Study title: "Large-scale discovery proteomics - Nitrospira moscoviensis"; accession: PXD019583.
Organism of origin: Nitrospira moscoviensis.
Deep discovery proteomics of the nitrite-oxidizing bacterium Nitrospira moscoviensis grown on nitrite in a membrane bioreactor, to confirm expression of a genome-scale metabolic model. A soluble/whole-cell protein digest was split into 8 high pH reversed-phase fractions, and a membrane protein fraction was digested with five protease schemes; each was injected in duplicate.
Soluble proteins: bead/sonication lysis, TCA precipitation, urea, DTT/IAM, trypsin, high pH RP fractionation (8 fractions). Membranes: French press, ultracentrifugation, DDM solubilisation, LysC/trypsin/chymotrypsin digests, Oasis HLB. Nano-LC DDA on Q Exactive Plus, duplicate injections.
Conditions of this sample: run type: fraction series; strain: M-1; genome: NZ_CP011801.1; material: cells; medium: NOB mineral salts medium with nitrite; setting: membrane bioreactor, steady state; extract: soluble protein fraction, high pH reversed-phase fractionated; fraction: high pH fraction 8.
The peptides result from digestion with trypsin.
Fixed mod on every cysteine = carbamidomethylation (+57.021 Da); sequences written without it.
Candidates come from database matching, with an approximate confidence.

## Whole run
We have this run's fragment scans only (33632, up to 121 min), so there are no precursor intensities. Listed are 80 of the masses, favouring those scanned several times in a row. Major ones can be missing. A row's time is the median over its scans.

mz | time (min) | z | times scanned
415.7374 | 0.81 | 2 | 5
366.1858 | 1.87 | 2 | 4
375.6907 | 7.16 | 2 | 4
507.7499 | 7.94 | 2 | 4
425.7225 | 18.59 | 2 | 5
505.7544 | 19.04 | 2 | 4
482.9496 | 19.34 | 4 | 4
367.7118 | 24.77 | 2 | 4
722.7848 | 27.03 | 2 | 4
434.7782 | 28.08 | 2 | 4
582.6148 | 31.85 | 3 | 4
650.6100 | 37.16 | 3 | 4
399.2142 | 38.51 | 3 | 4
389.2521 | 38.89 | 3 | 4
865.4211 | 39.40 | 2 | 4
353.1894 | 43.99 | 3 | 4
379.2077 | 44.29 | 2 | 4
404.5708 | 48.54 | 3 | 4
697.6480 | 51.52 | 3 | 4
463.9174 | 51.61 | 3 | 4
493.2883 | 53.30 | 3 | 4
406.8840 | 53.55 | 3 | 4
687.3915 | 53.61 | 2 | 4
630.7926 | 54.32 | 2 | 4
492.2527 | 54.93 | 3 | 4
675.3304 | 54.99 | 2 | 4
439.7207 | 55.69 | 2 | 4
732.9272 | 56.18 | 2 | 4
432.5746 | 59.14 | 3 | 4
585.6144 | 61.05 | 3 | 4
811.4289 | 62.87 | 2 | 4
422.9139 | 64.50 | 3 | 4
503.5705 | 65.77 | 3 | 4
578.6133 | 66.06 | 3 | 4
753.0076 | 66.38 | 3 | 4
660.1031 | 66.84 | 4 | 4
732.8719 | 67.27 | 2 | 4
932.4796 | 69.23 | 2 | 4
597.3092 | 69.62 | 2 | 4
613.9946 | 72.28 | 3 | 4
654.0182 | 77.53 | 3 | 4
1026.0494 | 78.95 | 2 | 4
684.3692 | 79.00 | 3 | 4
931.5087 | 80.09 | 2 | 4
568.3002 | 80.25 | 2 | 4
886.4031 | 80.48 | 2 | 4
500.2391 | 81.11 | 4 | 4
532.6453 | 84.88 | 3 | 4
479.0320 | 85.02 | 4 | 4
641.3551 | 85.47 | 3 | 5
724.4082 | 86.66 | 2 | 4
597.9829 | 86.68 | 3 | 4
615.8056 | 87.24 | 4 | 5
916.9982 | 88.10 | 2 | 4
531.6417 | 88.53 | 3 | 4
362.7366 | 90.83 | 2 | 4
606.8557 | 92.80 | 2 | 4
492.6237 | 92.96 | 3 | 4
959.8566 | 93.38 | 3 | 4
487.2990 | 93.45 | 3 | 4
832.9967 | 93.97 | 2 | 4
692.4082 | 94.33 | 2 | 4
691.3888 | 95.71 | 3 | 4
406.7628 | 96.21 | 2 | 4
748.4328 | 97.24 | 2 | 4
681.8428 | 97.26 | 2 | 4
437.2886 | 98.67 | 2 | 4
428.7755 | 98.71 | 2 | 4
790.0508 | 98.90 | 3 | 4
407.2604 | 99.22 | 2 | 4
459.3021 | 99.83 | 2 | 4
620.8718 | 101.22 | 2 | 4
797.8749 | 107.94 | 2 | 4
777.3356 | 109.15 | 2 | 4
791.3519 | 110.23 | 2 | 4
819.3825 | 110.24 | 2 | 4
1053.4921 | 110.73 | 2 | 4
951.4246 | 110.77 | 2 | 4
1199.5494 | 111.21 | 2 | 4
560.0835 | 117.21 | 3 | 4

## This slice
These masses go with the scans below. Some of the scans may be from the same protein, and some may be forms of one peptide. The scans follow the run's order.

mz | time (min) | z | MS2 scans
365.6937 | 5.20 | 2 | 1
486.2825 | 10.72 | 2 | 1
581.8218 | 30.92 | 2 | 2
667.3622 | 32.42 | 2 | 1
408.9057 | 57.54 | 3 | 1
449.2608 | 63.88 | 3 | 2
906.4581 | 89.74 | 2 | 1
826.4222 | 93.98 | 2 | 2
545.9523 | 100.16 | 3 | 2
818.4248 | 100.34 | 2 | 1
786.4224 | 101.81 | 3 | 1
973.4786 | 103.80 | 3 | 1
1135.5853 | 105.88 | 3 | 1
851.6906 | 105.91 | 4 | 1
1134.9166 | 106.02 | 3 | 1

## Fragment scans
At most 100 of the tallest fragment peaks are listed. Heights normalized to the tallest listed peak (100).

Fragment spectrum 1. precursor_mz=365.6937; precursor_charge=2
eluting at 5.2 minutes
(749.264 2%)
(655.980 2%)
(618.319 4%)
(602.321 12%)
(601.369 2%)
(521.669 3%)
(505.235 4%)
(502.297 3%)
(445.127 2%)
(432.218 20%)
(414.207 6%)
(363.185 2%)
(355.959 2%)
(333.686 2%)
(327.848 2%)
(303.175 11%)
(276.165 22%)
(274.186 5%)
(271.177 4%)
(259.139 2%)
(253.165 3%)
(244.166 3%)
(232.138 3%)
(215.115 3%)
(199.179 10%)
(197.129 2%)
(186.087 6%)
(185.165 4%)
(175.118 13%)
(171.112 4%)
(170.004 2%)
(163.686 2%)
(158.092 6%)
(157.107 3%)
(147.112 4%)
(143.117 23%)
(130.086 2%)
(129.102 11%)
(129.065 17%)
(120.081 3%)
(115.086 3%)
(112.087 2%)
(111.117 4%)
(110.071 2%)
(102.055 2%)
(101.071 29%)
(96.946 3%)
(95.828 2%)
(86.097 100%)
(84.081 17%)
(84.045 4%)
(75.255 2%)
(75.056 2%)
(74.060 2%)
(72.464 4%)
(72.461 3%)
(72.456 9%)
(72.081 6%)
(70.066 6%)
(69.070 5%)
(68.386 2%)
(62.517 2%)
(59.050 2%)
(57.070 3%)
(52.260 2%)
Call: GAGIEAGR
Assignment confidence: confident
Source protein: Putative VacJ-like lipoprotein (NITMOv2_4549, A0A0K2GJ00)
Labelled peaks: y1 175.118; y2 232.138; y3 303.175; y4 432.218; y6 602.321; b2 129.065; b3 186.087; y1-H2O 157.107; y2-NH3 215.115; y4-H2O 414.207; a2 101.071; a3 158.092; int GI-CO 143.117; int GI 171.112; Imm-E-H2O 84.045; Imm-L/I 86.097; Imm-E 102.055; Imm-R-NH3 112.087

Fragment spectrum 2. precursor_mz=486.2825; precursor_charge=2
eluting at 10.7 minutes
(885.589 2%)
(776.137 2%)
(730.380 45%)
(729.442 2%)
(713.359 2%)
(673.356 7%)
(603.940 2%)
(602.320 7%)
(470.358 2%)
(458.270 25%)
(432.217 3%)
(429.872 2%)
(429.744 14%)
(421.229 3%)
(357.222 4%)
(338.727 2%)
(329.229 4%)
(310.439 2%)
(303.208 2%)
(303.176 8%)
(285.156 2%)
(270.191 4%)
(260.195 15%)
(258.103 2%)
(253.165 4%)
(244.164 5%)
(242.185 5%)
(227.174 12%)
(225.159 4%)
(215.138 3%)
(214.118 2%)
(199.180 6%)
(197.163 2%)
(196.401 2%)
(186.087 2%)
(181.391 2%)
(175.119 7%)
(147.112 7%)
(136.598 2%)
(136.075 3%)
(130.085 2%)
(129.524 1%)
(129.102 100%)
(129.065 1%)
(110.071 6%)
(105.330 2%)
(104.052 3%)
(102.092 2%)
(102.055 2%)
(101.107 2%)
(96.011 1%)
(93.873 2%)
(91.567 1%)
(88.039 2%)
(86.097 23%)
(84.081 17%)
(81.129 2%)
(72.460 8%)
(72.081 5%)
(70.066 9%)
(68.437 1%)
Relative to scan 1, the neutral mass is about 241.18 Da heavier. Recurring here: that scan's y1, y3, y4 and y6.
Call: LKGAGIEAGR
Assignment confidence: confident
Source protein: Putative VacJ-like lipoprotein (NITMOv2_4549, A0A0K2GJ00)
Labelled peaks: y1 175.119; y3 303.176; y4 432.217; y6 602.320; y7 673.356; y8 730.380; y9^2 429.744; b2 242.185; y8-NH3 713.359; y9-NH3^2 421.229; b2-NH3 225.159; int GAG 186.087; Imm-K-NH3 84.081; Imm-L/I 86.097; Imm-K 101.107; Imm-E 102.055

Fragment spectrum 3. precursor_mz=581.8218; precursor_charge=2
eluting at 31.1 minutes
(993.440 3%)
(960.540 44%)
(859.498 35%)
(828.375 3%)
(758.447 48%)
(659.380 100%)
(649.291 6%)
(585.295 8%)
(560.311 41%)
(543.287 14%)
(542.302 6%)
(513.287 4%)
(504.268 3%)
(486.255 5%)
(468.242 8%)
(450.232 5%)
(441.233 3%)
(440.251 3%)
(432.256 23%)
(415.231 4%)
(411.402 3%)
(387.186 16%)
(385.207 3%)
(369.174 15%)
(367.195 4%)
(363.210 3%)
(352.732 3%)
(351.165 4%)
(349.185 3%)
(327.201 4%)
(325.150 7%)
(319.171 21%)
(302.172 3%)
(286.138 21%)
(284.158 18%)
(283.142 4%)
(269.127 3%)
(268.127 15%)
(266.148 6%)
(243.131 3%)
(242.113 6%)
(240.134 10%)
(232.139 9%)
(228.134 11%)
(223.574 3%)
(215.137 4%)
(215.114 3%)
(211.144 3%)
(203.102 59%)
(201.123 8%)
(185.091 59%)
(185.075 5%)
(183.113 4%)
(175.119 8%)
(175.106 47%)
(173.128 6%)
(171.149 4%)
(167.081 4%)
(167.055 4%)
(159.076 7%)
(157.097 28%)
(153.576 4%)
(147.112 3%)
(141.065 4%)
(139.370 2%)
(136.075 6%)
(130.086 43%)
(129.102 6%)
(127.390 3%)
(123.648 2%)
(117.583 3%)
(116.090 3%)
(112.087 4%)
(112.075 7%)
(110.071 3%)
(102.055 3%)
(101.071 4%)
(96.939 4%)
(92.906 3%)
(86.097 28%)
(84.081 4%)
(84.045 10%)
Call: TTTTVVQLSGR
Assignment confidence: confident
Source protein: Putative VacJ-like lipoprotein (NITMOv2_4549, A0A0K2GJ00)
Labelled peaks: y1 175.119; y2 232.139; y3 319.171; y4 432.256; y5 560.311; y6 659.380; y7 758.447; y8 859.498; y9 960.540; b2 203.102; b5 504.268; y2-NH3 215.114; y4-NH3 415.231; y5-H2O 542.302; y5-NH3 543.287; b2-H2O 185.091; b3-H2O 286.138; b4-H2O 387.186; b5-H2O 486.255; a2 175.106; int TV-CO 173.128; int TV-H2O 183.113; int TV 201.123; int VQ 228.134; int TTV-H2O 284.158; int TTV 302.172; int VVQ 327.201; Imm-Q-NH3 84.045; Imm-L/I 86.097; Imm-Q 101.071; Imm-R-NH3 112.087

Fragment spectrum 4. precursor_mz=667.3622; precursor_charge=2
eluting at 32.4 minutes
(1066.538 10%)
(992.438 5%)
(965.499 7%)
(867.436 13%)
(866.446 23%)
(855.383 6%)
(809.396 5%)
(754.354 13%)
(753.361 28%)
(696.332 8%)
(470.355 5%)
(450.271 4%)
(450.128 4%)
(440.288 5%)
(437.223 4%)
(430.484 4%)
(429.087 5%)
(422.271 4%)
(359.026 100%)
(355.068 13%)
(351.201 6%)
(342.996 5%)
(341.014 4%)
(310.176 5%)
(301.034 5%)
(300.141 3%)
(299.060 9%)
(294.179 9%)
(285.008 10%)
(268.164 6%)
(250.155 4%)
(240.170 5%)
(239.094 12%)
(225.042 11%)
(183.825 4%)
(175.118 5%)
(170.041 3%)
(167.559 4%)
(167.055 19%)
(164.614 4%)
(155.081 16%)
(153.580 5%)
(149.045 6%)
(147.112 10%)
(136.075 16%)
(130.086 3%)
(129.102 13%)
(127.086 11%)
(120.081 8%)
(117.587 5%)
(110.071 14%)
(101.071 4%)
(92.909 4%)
Call: GPLTVIGPHGTER
Assignment confidence: confident
Source protein: Putative Ribonuclease Z (NITMOv2_0470, A0A0K2G7H4)
Labelled peaks: y1 175.118; y6 696.332; y7 753.361; y8 866.446; y9 965.499; b2 155.081; b3 268.164; b3-H2O 250.155; b4-H2O 351.201; b5-H2O 450.271; a2 127.086; a3 240.170; Imm-H 110.071

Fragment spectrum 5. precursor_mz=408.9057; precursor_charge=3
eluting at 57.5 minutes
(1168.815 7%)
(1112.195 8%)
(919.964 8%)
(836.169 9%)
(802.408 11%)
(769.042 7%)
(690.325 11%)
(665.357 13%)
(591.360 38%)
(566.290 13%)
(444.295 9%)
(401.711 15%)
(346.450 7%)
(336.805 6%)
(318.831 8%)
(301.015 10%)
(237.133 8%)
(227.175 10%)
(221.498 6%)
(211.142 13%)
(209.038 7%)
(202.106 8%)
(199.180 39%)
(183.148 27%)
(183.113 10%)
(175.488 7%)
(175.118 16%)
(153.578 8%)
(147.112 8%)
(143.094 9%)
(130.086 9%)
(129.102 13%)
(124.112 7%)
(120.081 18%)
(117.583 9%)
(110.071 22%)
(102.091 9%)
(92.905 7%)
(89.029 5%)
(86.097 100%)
Call: LPLVHVDLYR
Assignment confidence: confident
Source protein: tRNA threonylcarbamoyladenosine biosynthesis protein TsaE (NITMOv2_4472, A0A0K2GIT3)
Labelled peaks: y1 175.118; y4 566.290; y5 665.357; y6 802.408; y6^2 401.711; b2 211.142; a2 183.148; int VH 237.133; Imm-L/I 86.097; Imm-H 110.071

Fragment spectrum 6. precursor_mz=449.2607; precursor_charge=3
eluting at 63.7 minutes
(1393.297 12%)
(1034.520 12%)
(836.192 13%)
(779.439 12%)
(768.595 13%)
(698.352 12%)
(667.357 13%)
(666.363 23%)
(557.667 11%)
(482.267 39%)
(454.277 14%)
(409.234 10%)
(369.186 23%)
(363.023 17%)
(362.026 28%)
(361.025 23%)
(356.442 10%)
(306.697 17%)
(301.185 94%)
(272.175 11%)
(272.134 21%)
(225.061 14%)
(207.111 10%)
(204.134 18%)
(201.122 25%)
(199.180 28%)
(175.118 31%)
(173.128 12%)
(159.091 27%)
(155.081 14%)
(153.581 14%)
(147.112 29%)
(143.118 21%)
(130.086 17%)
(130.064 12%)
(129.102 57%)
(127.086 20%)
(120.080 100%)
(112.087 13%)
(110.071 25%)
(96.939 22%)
Call: LLGPWLSAVHPR
Assignment confidence: probable
Source protein: Putative amino acid permease YfnA (yfnA, A0A0K2G6Y7)
Labelled peaks: y1 175.118; y2 272.175; y3 409.234; y6 666.363; y7 779.439; a2 199.180; Imm-H 110.071; Imm-R-NH3 112.087; Imm-W 159.091

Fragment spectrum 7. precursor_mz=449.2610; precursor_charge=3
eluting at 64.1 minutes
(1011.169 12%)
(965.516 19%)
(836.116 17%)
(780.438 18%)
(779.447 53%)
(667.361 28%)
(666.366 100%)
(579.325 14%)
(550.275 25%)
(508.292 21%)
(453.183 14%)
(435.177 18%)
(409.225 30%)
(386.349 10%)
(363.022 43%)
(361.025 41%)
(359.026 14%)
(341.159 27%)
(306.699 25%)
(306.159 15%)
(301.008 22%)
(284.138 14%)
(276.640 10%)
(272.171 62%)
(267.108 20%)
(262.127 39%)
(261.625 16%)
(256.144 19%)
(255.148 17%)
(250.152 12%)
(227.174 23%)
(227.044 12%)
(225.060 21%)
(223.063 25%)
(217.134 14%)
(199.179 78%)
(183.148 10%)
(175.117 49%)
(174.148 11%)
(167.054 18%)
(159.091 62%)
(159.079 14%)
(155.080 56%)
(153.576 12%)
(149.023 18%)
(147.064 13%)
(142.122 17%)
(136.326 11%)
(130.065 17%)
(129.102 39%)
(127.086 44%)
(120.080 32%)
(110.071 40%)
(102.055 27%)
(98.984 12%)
Same precursor as scan 6 and at about the same time. Recurring here: that scan's y1, y2, y3, y6 and y7.
Call: LLGPWLSAVHPR
Assignment confidence: confident
Source protein: Putative amino acid permease YfnA (yfnA, A0A0K2G6Y7)
Labelled peaks: y1 175.117; y2 272.171; y3 409.225; y4 508.292; y5 579.325; y6 666.366; y7 779.447; y8 965.516; b2 227.174; y2-NH3 255.148; a2 199.179; int GPW 341.159; Imm-H 110.071; Imm-W 159.091

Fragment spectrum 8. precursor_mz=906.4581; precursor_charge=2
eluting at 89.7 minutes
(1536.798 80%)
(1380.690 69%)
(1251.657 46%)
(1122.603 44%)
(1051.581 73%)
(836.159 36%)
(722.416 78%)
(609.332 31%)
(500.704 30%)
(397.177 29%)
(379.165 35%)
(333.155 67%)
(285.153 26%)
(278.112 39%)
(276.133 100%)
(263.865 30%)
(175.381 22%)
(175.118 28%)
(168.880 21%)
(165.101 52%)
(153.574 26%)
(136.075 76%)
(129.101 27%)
Call: FQGVEEATLDLYTAVR
Assignment confidence: confident
Source protein: Putative VacJ-like lipoprotein (NITMOv2_4549, A0A0K2GJ00)
Labelled peaks: y1 175.118; y5 609.332; y6 722.416; y9 1051.581; y10 1122.603; y11 1251.657; y12 1380.690; y14 1536.798; b2 276.133; b3 333.155; int QGV 285.153; Imm-Y 136.075

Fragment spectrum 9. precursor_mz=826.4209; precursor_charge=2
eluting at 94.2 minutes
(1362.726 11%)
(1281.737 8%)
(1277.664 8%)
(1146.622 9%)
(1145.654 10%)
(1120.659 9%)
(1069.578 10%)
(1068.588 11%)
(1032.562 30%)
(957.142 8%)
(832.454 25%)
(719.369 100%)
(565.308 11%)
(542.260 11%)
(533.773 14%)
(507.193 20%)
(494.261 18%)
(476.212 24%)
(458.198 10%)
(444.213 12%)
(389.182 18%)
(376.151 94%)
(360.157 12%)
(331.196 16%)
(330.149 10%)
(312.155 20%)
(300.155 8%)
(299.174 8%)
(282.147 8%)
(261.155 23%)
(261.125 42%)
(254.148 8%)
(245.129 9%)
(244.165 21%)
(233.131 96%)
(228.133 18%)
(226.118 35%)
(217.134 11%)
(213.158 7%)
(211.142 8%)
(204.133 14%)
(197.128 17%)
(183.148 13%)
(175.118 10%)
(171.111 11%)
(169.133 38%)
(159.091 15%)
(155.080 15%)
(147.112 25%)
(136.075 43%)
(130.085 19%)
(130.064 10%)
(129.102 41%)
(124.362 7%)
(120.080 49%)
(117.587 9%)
Call: M[Oxidation]IDMLSLLPQYSPK
Assignment confidence: probable
Alternatives: MIDM[Oxidation]LSLLPQYSPK, unlikely
The peaks do not settle the modification site.
Source protein: DNA-directed RNA polymerase subunit omega (rpoZ, A0A0K2GC18)
Labelled peaks (top candidate): y1 147.112; y2 244.165; y3 331.196; y4 494.261; y6 719.369; y7 832.454; y9 1032.562; y10 1145.654; b2 261.125; b3 376.151; b4 507.193; y1-H2O 129.102; y1-NH3 130.085; b2-CH4SO 197.128; b3-CH4SO 312.155; a2 233.131; int LP-CO 183.148; int LP 211.142; int ML-CO 217.134; int PQ 226.118; int ML 245.129; int IDM 360.157; int PQY 389.182; int PQYS 476.212; Imm-Y 136.075

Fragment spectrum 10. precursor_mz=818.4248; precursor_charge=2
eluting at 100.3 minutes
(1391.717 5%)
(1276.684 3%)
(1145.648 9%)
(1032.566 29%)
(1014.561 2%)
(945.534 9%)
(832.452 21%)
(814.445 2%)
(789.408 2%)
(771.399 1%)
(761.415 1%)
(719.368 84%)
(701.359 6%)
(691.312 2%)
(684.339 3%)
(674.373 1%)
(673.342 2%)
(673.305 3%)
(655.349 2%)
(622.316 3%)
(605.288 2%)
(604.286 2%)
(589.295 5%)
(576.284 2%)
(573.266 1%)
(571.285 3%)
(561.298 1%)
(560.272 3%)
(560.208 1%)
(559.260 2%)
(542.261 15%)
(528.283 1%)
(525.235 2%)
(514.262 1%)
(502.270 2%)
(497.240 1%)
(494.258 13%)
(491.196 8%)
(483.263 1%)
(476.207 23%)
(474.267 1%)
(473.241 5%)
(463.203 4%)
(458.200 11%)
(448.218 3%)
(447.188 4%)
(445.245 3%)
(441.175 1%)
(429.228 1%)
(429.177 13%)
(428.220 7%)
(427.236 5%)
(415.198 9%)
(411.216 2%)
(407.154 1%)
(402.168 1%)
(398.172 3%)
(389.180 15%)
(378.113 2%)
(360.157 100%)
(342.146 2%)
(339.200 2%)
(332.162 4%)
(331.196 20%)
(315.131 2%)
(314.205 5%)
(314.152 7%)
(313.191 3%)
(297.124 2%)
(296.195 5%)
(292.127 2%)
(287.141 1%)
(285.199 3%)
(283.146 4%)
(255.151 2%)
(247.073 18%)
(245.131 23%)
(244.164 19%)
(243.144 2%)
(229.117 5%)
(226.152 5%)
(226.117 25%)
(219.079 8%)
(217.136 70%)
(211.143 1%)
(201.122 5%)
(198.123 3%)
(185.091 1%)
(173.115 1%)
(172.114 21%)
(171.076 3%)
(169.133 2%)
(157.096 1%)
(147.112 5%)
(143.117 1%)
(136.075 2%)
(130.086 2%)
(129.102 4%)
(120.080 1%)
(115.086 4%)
Relative to scan 9, the neutral mass is about 15.99 Da lighter. The peaks in common include scan 9's y1, y2, y3, y4, y6, y7, y9 and y10. Moved by the same mass: scan 9's b2 to 245.131, b3 to 360.157, b4 to 491.196.
Call: MIDMLSLLPQYSPK
Assignment confidence: confident
Source protein: DNA-directed RNA polymerase subunit omega (rpoZ, A0A0K2GC18)
Labelled peaks: y1 147.112; y2 244.164; y3 331.196; y4 494.258; y5 622.316; y6 719.368; y7 832.452; y8 945.534; y9 1032.566; y10 1145.648; y11 1276.684; y12 1391.717; b2 245.131; b3 360.157; b4 491.196; b5 604.286; b6 691.312; y1-H2O 129.102; y1-NH3 130.086; y2-H2O 226.152; y5-NH3 605.288; y6-H2O 701.359; y7-H2O 814.445; y9-H2O 1014.561; b3-H2O 342.146; b6-H2O 673.305; a2 217.136; a3 332.162; a4 463.203; a5 576.284; int SP-CO 157.096; int SP 185.091; int PQ-CO 198.123; int LS 201.122; int LP 211.143; int DM-CO 219.079; int PQ 226.117; int ID 229.117; int DM 247.073; int QY 292.127; int LSL-H2O 296.195; int LSL 314.205; int LPQ 339.200; int PQY 389.180; int MLSL 445.245; int DMLS 447.188; int IDML 473.241; int PQYSP 573.266; Imm-Y 136.075

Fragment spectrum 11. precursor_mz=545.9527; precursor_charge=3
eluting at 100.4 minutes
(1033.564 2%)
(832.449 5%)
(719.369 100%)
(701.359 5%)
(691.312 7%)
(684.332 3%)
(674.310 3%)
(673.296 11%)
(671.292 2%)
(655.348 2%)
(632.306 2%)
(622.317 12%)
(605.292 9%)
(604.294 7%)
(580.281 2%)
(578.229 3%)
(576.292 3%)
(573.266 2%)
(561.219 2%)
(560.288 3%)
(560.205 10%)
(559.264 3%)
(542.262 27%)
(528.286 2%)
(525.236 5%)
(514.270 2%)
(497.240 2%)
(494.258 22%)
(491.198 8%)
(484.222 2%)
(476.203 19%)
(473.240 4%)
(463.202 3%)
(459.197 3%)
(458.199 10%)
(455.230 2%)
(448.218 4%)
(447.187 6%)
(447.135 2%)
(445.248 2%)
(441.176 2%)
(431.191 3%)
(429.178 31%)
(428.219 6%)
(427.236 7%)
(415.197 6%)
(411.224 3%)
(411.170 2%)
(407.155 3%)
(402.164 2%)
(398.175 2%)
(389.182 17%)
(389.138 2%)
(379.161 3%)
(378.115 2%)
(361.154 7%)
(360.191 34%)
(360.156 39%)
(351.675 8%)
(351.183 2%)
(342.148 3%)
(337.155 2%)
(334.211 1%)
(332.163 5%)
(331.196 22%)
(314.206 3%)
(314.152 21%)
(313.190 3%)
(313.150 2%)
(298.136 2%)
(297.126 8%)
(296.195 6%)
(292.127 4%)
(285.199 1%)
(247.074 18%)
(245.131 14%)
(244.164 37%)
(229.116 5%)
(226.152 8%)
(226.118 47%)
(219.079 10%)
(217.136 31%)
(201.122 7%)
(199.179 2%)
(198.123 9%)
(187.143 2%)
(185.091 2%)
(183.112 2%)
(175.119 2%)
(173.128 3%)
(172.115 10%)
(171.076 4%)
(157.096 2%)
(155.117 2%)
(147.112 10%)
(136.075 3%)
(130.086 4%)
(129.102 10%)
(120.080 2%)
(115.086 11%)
Same neutral mass as scan 10, at another charge and at about the same time. The peaks in common include scan 10's b6, y1, y2, y3, y4, y5, y6 and y7.
Call: MIDMLSLLPQYSPK
Assignment confidence: confident
Source protein: DNA-directed RNA polymerase subunit omega (rpoZ, A0A0K2GC18)
Labelled peaks: y1 147.112; y2 244.164; y3 331.196; y4 494.258; y5 622.317; y6 719.369; y6^2 360.191; y7 832.449; b2 245.131; b3 360.156; b4 491.198; b6 691.312; y1-H2O 129.102; y1-NH3 130.086; y2-H2O 226.152; y3-H2O^2 157.096; y5-NH3 605.292; y6-H2O 701.359; y6-H2O^2 351.183; y6-NH3^2 351.675; b3-H2O 342.148; b6-H2O 673.296; a2 217.136; a3 332.163; a4 463.202; int LS-CO 173.128; int LS-H2O 183.112; int SP 185.091; int PQ-CO 198.123; int LS 201.122; int DM-CO 219.079; int PQ 226.118; int ID 229.116; int DM 247.074; int QY 292.127; int LSL-H2O 296.195; int LSL 314.206; int QYS 379.161; int PQY 389.182; int MLSL 445.248; int DMLS 447.187; int IDML 473.240; int PQYSP 573.266; Imm-Y 136.075

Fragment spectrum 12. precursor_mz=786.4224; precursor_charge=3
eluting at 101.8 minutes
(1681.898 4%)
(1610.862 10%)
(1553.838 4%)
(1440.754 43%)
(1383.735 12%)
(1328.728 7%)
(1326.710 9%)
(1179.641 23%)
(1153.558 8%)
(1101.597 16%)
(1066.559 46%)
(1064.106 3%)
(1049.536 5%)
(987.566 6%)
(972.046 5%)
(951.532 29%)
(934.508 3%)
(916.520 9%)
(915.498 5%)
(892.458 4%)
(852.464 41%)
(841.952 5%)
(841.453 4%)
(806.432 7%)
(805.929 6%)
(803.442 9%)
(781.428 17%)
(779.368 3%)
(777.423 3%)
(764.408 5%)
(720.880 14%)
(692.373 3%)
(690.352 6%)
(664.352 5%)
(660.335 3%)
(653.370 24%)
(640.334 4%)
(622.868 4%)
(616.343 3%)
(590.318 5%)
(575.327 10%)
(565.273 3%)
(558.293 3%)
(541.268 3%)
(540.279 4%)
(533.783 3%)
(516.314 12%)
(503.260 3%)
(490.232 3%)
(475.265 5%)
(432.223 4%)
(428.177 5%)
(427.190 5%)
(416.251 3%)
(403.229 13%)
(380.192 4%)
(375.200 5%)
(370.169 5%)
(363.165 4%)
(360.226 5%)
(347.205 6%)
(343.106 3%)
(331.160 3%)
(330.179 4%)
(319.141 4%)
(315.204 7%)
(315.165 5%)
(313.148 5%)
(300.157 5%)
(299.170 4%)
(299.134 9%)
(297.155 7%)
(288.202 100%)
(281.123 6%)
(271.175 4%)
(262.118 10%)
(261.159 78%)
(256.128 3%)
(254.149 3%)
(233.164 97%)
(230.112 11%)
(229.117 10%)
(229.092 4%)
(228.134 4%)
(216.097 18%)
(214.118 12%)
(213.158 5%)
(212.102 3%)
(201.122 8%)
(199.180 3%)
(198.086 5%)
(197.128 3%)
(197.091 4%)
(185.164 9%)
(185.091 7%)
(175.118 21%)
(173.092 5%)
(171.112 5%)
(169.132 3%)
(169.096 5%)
Call: FLVNTTAGIGGFIDVAQHLDLR
Assignment confidence: confident
Source protein: Putative VacJ-like lipoprotein (NITMOv2_4549, A0A0K2GJ00)
Labelled peaks: y1 175.118; y2 288.202; y3 403.229; y4 516.314; y5 653.370; y6 781.428; y7 852.464; y8 951.532; y9 1066.559; y9^2 533.783; y10 1179.641; y11 1326.710; y12 1383.735; y12^2 692.373; y13 1440.754; y13^2 720.880; y14 1553.838; y14^2 777.423; y15 1610.862; y15^2 805.929; y16 1681.898; y16^2 841.453; b2 261.159; b3 360.226; y2-NH3 271.175; y6-NH3 764.408; y8-NH3 934.508; y9-NH3 1049.536; b5-NH3 558.293; a2 233.164; int GI 171.112; int TA 173.092; int LV-CO 185.164; int NT-H2O 198.086; int ID-CO 201.122; int TAG-H2O 212.102; int LV 213.158; int VN 214.118; int NT 216.097; int GIG 228.134; int ID 229.117; int TAG 230.112; int GGF 262.118; int VNT-H2O 297.155; int VAQ 299.170; int VNT 315.165; int TTAG 331.160; int IGGF 375.200; y15^2 isotope 806.432; y16^2 isotope 841.952

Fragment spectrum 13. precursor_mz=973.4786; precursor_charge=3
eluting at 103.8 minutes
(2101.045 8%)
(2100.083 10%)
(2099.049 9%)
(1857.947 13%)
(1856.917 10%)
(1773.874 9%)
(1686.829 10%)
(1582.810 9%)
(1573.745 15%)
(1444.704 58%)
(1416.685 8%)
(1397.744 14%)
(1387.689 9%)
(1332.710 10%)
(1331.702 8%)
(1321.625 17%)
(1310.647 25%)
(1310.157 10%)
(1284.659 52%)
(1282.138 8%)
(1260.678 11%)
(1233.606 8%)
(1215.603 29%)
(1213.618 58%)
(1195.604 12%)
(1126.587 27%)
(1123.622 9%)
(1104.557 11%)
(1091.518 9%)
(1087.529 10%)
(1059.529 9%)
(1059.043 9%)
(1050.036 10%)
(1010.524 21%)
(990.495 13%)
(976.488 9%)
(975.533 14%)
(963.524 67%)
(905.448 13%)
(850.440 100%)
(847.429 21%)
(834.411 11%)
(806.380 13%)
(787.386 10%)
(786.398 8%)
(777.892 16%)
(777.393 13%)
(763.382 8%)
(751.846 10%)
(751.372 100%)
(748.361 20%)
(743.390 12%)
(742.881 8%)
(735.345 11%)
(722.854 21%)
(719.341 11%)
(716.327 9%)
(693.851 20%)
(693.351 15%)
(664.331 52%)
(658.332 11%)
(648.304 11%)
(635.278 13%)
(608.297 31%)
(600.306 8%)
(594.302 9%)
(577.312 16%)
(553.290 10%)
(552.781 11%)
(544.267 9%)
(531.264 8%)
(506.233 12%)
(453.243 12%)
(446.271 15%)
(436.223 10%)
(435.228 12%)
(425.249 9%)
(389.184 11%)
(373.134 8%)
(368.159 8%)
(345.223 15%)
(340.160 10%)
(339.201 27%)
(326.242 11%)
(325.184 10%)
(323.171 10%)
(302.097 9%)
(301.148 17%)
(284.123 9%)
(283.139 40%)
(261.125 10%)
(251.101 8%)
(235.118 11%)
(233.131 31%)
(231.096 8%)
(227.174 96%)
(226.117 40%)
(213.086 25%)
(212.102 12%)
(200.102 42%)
Call: AQTEGEVSPHADLNALASYLVSSMTGLR picked at isotope +1
Assignment confidence: possible
Alternatives: AQTEGEVSPHADLN[Deamidated]ALASYLVSSMTGLR, unlikely
The extra dalton could be deamidation or an isotope peak.
Source protein: DNA-binding transcriptional regulator, tetR-type (NITMOv2_4232, A0A0K2GI50)
Labelled peaks (top candidate): y3 345.223; y4 446.271; y5 577.312; y7 751.372; y8 850.440; y9 963.524; y10 1126.587; y11 1213.618; y12 1284.659; y13 1397.744; y15 1582.810; b2 200.102; b3 301.148; y11-H2O 1195.604; y20-NH3 2099.049; y20-NH3^2 1050.036; b3-H2O 283.139; b3-NH3 284.123; b14-H2O^2 716.327; b15-H2O^2 751.846; int PHADLN 648.304

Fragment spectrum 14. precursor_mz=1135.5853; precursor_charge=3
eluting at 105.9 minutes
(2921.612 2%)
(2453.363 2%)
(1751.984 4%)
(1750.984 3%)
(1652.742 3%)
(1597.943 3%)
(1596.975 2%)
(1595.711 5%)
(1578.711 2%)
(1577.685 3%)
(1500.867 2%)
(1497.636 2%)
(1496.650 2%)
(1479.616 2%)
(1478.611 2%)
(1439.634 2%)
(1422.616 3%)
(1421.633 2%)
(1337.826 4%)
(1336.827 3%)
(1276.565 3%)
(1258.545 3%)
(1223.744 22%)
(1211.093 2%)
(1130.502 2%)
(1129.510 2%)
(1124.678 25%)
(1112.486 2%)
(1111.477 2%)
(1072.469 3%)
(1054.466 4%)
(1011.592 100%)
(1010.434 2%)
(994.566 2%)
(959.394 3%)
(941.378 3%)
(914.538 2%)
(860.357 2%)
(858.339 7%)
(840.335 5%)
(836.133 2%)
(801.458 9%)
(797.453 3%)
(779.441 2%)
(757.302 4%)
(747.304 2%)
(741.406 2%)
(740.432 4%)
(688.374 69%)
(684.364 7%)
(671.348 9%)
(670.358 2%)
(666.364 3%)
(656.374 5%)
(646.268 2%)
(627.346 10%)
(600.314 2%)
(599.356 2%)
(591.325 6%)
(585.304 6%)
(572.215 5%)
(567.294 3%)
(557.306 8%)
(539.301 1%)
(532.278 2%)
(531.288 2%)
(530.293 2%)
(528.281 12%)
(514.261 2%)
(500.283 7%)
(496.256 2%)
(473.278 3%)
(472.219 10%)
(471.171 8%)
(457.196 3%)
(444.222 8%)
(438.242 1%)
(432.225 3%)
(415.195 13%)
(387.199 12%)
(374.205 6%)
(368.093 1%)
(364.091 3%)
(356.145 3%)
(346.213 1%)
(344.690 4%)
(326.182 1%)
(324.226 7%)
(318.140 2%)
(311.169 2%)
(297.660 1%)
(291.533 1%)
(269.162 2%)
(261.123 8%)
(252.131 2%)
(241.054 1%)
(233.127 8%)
Call: TPEEDTGQTLGFYGVGPGPYIVLPLLPPFTAR picked at isotope +2
Assignment confidence: confident
Source protein: Putative VacJ-like lipoprotein (NITMOv2_4549, A0A0K2GJ00)
Labelled peaks: y5 591.325; y6 688.374; y6^2 344.690; y7 801.458; y8 914.538; y9 1011.592; y10 1124.678; y11 1223.744; y12 1336.827; b4 457.196; b5 572.215; b8 858.339; b9 959.394; b10 1072.469; b11 1129.510; b12 1276.565; b13 1439.634; b14 1496.650; b15 1595.711; b16 1652.742; y6-H2O 670.358; y6-NH3 671.348; y9-NH3 994.566; b8-H2O 840.335; b9-H2O 941.378; b10-H2O 1054.466; b11-H2O 1111.477; b11-NH3 1112.486; b12-H2O 1258.545; b13-H2O 1421.633; b13-NH3 1422.616; b14-NH3 1479.616; b15-H2O 1577.685; b15-NH3 1578.711; int PY-CO 233.127; int PGP 252.131; int PY 261.123; int GVGP 311.169; int LPL 324.226; int PEE 356.145; int PYI 374.205; int PGPY 415.195; int PEED 471.171; int PPFTA 514.261; int PGPYI 528.281; int PGPYIV 627.346; y12 isotope 1337.826

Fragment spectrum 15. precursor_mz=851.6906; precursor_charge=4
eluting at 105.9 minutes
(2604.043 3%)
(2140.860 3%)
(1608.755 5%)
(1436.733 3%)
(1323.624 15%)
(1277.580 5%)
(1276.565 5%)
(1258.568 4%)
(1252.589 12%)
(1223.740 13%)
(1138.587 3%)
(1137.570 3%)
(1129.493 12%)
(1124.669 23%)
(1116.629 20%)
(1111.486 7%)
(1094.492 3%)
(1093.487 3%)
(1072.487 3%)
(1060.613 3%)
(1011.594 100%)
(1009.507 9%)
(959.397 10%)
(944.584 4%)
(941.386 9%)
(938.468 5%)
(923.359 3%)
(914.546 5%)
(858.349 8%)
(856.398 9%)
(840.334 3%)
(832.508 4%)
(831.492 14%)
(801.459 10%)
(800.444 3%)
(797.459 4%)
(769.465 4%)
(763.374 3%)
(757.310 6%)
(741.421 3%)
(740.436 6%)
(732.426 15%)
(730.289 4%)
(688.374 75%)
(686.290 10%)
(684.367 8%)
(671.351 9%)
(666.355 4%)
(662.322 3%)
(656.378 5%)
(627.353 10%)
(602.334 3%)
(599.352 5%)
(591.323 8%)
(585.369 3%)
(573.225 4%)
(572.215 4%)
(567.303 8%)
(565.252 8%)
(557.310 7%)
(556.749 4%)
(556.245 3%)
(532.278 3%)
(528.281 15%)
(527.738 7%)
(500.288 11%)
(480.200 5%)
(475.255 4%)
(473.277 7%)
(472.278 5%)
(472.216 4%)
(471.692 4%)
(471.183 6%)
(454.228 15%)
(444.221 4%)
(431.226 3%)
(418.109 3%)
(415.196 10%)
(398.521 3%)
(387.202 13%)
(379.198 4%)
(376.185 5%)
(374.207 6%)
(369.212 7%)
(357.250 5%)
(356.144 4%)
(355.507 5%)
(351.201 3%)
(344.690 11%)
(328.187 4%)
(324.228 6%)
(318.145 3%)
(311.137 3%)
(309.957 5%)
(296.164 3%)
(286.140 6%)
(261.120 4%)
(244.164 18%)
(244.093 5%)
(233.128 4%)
Call: TPEEDTGQTLGFYGVGPGPYIVLPLLPPFTAR picked at isotope +1
Assignment confidence: probable
Source protein: Putative VacJ-like lipoprotein (NITMOv2_4549, A0A0K2GJ00)
Labelled peaks: y5 591.323; y5^2 296.164; y6 688.374; y6^2 344.690; y7 801.459; y8 914.546; y9 1011.594; y10 1124.669; y11 1223.740; b5 572.215; b7 730.289; b8 858.349; b9 959.397; b10 1072.487; b11 1129.493; b12 1276.565; y6-NH3 671.351; b8-H2O 840.334; b9-H2O 941.386; b11-H2O 1111.486; b12-H2O 1258.568; int PY-CO 233.128; int PY 261.120; int FY 311.137; int GPY 318.145; int LPL 324.228; int PEE 356.144; int PYI 374.207; int PGPY 415.196; int GPYI 431.226; int PYIV 473.277; int PGPYI 528.281; b12 isotope 1277.580

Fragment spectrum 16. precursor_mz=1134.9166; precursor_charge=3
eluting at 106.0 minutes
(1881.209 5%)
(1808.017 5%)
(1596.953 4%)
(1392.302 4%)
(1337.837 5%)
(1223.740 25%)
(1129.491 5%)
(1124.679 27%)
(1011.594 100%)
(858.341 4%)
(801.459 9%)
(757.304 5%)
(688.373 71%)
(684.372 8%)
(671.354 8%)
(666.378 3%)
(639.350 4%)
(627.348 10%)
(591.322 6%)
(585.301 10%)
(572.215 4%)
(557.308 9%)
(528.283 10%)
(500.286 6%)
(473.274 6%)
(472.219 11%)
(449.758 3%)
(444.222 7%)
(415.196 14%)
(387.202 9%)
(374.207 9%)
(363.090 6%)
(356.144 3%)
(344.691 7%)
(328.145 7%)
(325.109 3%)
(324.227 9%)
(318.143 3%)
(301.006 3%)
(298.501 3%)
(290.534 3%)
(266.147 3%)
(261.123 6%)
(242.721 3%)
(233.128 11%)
Call: TPEEDTGQTLGFYGVGPGPYIVLPLLPPFTAR
Assignment confidence: probable
Source protein: Putative VacJ-like lipoprotein (NITMOv2_4549, A0A0K2GJ00)
Labelled peaks: y5 591.322; y6 688.373; y6^2 344.691; y7 801.459; y9 1011.594; y10 1124.679; y11 1223.740; y14 1596.953; y17 1808.017; b3 328.145; b5 572.215; b8 858.341; b11 1129.491; y6-NH3 671.354; int PY-CO 233.128; int PY 261.123; int GPY 318.143; int LPL 324.227; int PEE 356.144; int PYI 374.207; int PGPY 415.196; int PYIV 473.274; int PGPYIV 627.348

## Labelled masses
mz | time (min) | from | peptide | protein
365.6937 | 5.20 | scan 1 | GAGIEAGR | Putative VacJ-like lipoprotein (A0A0K2GJ00)
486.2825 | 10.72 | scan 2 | LKGAGIEAGR | Putative VacJ-like lipoprotein (A0A0K2GJ00)
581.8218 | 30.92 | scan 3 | TTTTVVQLSGR | Putative VacJ-like lipoprotein (A0A0K2GJ00)
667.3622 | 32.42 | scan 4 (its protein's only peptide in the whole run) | GPLTVIGPHGTER | Putative Ribonuclease Z (A0A0K2G7H4) (rests on one peptide)
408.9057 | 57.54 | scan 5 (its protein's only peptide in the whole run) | LPLVHVDLYR | tRNA threonylcarbamoyladenosine biosynthesis protein TsaE (A0A0K2GIT3) (rests on one peptide)
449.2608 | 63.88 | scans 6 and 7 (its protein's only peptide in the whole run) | LLGPWLSAVHPR | yfnA (rests on one peptide)
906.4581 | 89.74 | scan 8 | FQGVEEATLDLYTAVR | Putative VacJ-like lipoprotein (A0A0K2GJ00)
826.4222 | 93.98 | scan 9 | M[Oxidation]IDMLSLLPQYSPK (site uncertain) | rpoZ
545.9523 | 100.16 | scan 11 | MIDMLSLLPQYSPK | rpoZ
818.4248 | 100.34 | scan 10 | MIDMLSLLPQYSPK | rpoZ
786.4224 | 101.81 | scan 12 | FLVNTTAGIGGFIDVAQHLDLR | Putative VacJ-like lipoprotein (A0A0K2GJ00)
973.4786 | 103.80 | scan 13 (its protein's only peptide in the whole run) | AQTEGEVSPHADLNALASYLVSSMTGLR picked at isotope +1 (uncertain) | DNA-binding transcriptional regulator, tetR-type (A0A0K2GI50) (rests on one peptide)
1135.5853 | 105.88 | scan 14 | TPEEDTGQTLGFYGVGPGPYIVLPLLPPFTAR picked at isotope +2 | Putative VacJ-like lipoprotein (A0A0K2GJ00)
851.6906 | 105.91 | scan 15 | TPEEDTGQTLGFYGVGPGPYIVLPLLPPFTAR picked at isotope +1 | Putative VacJ-like lipoprotein (A0A0K2GJ00)
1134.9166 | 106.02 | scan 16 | TPEEDTGQTLGFYGVGPGPYIVLPLLPPFTAR | Putative VacJ-like lipoprotein (A0A0K2GJ00)

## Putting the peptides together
- Scans 1, 2, 3, 8, 12, 14, 15 and 16: 6 peptides of Putative VacJ-like lipoprotein (NITMOv2_4549, A0A0K2GJ00). These scans cover residues 146-209, 246-256 and 271-286 of its 299 residues.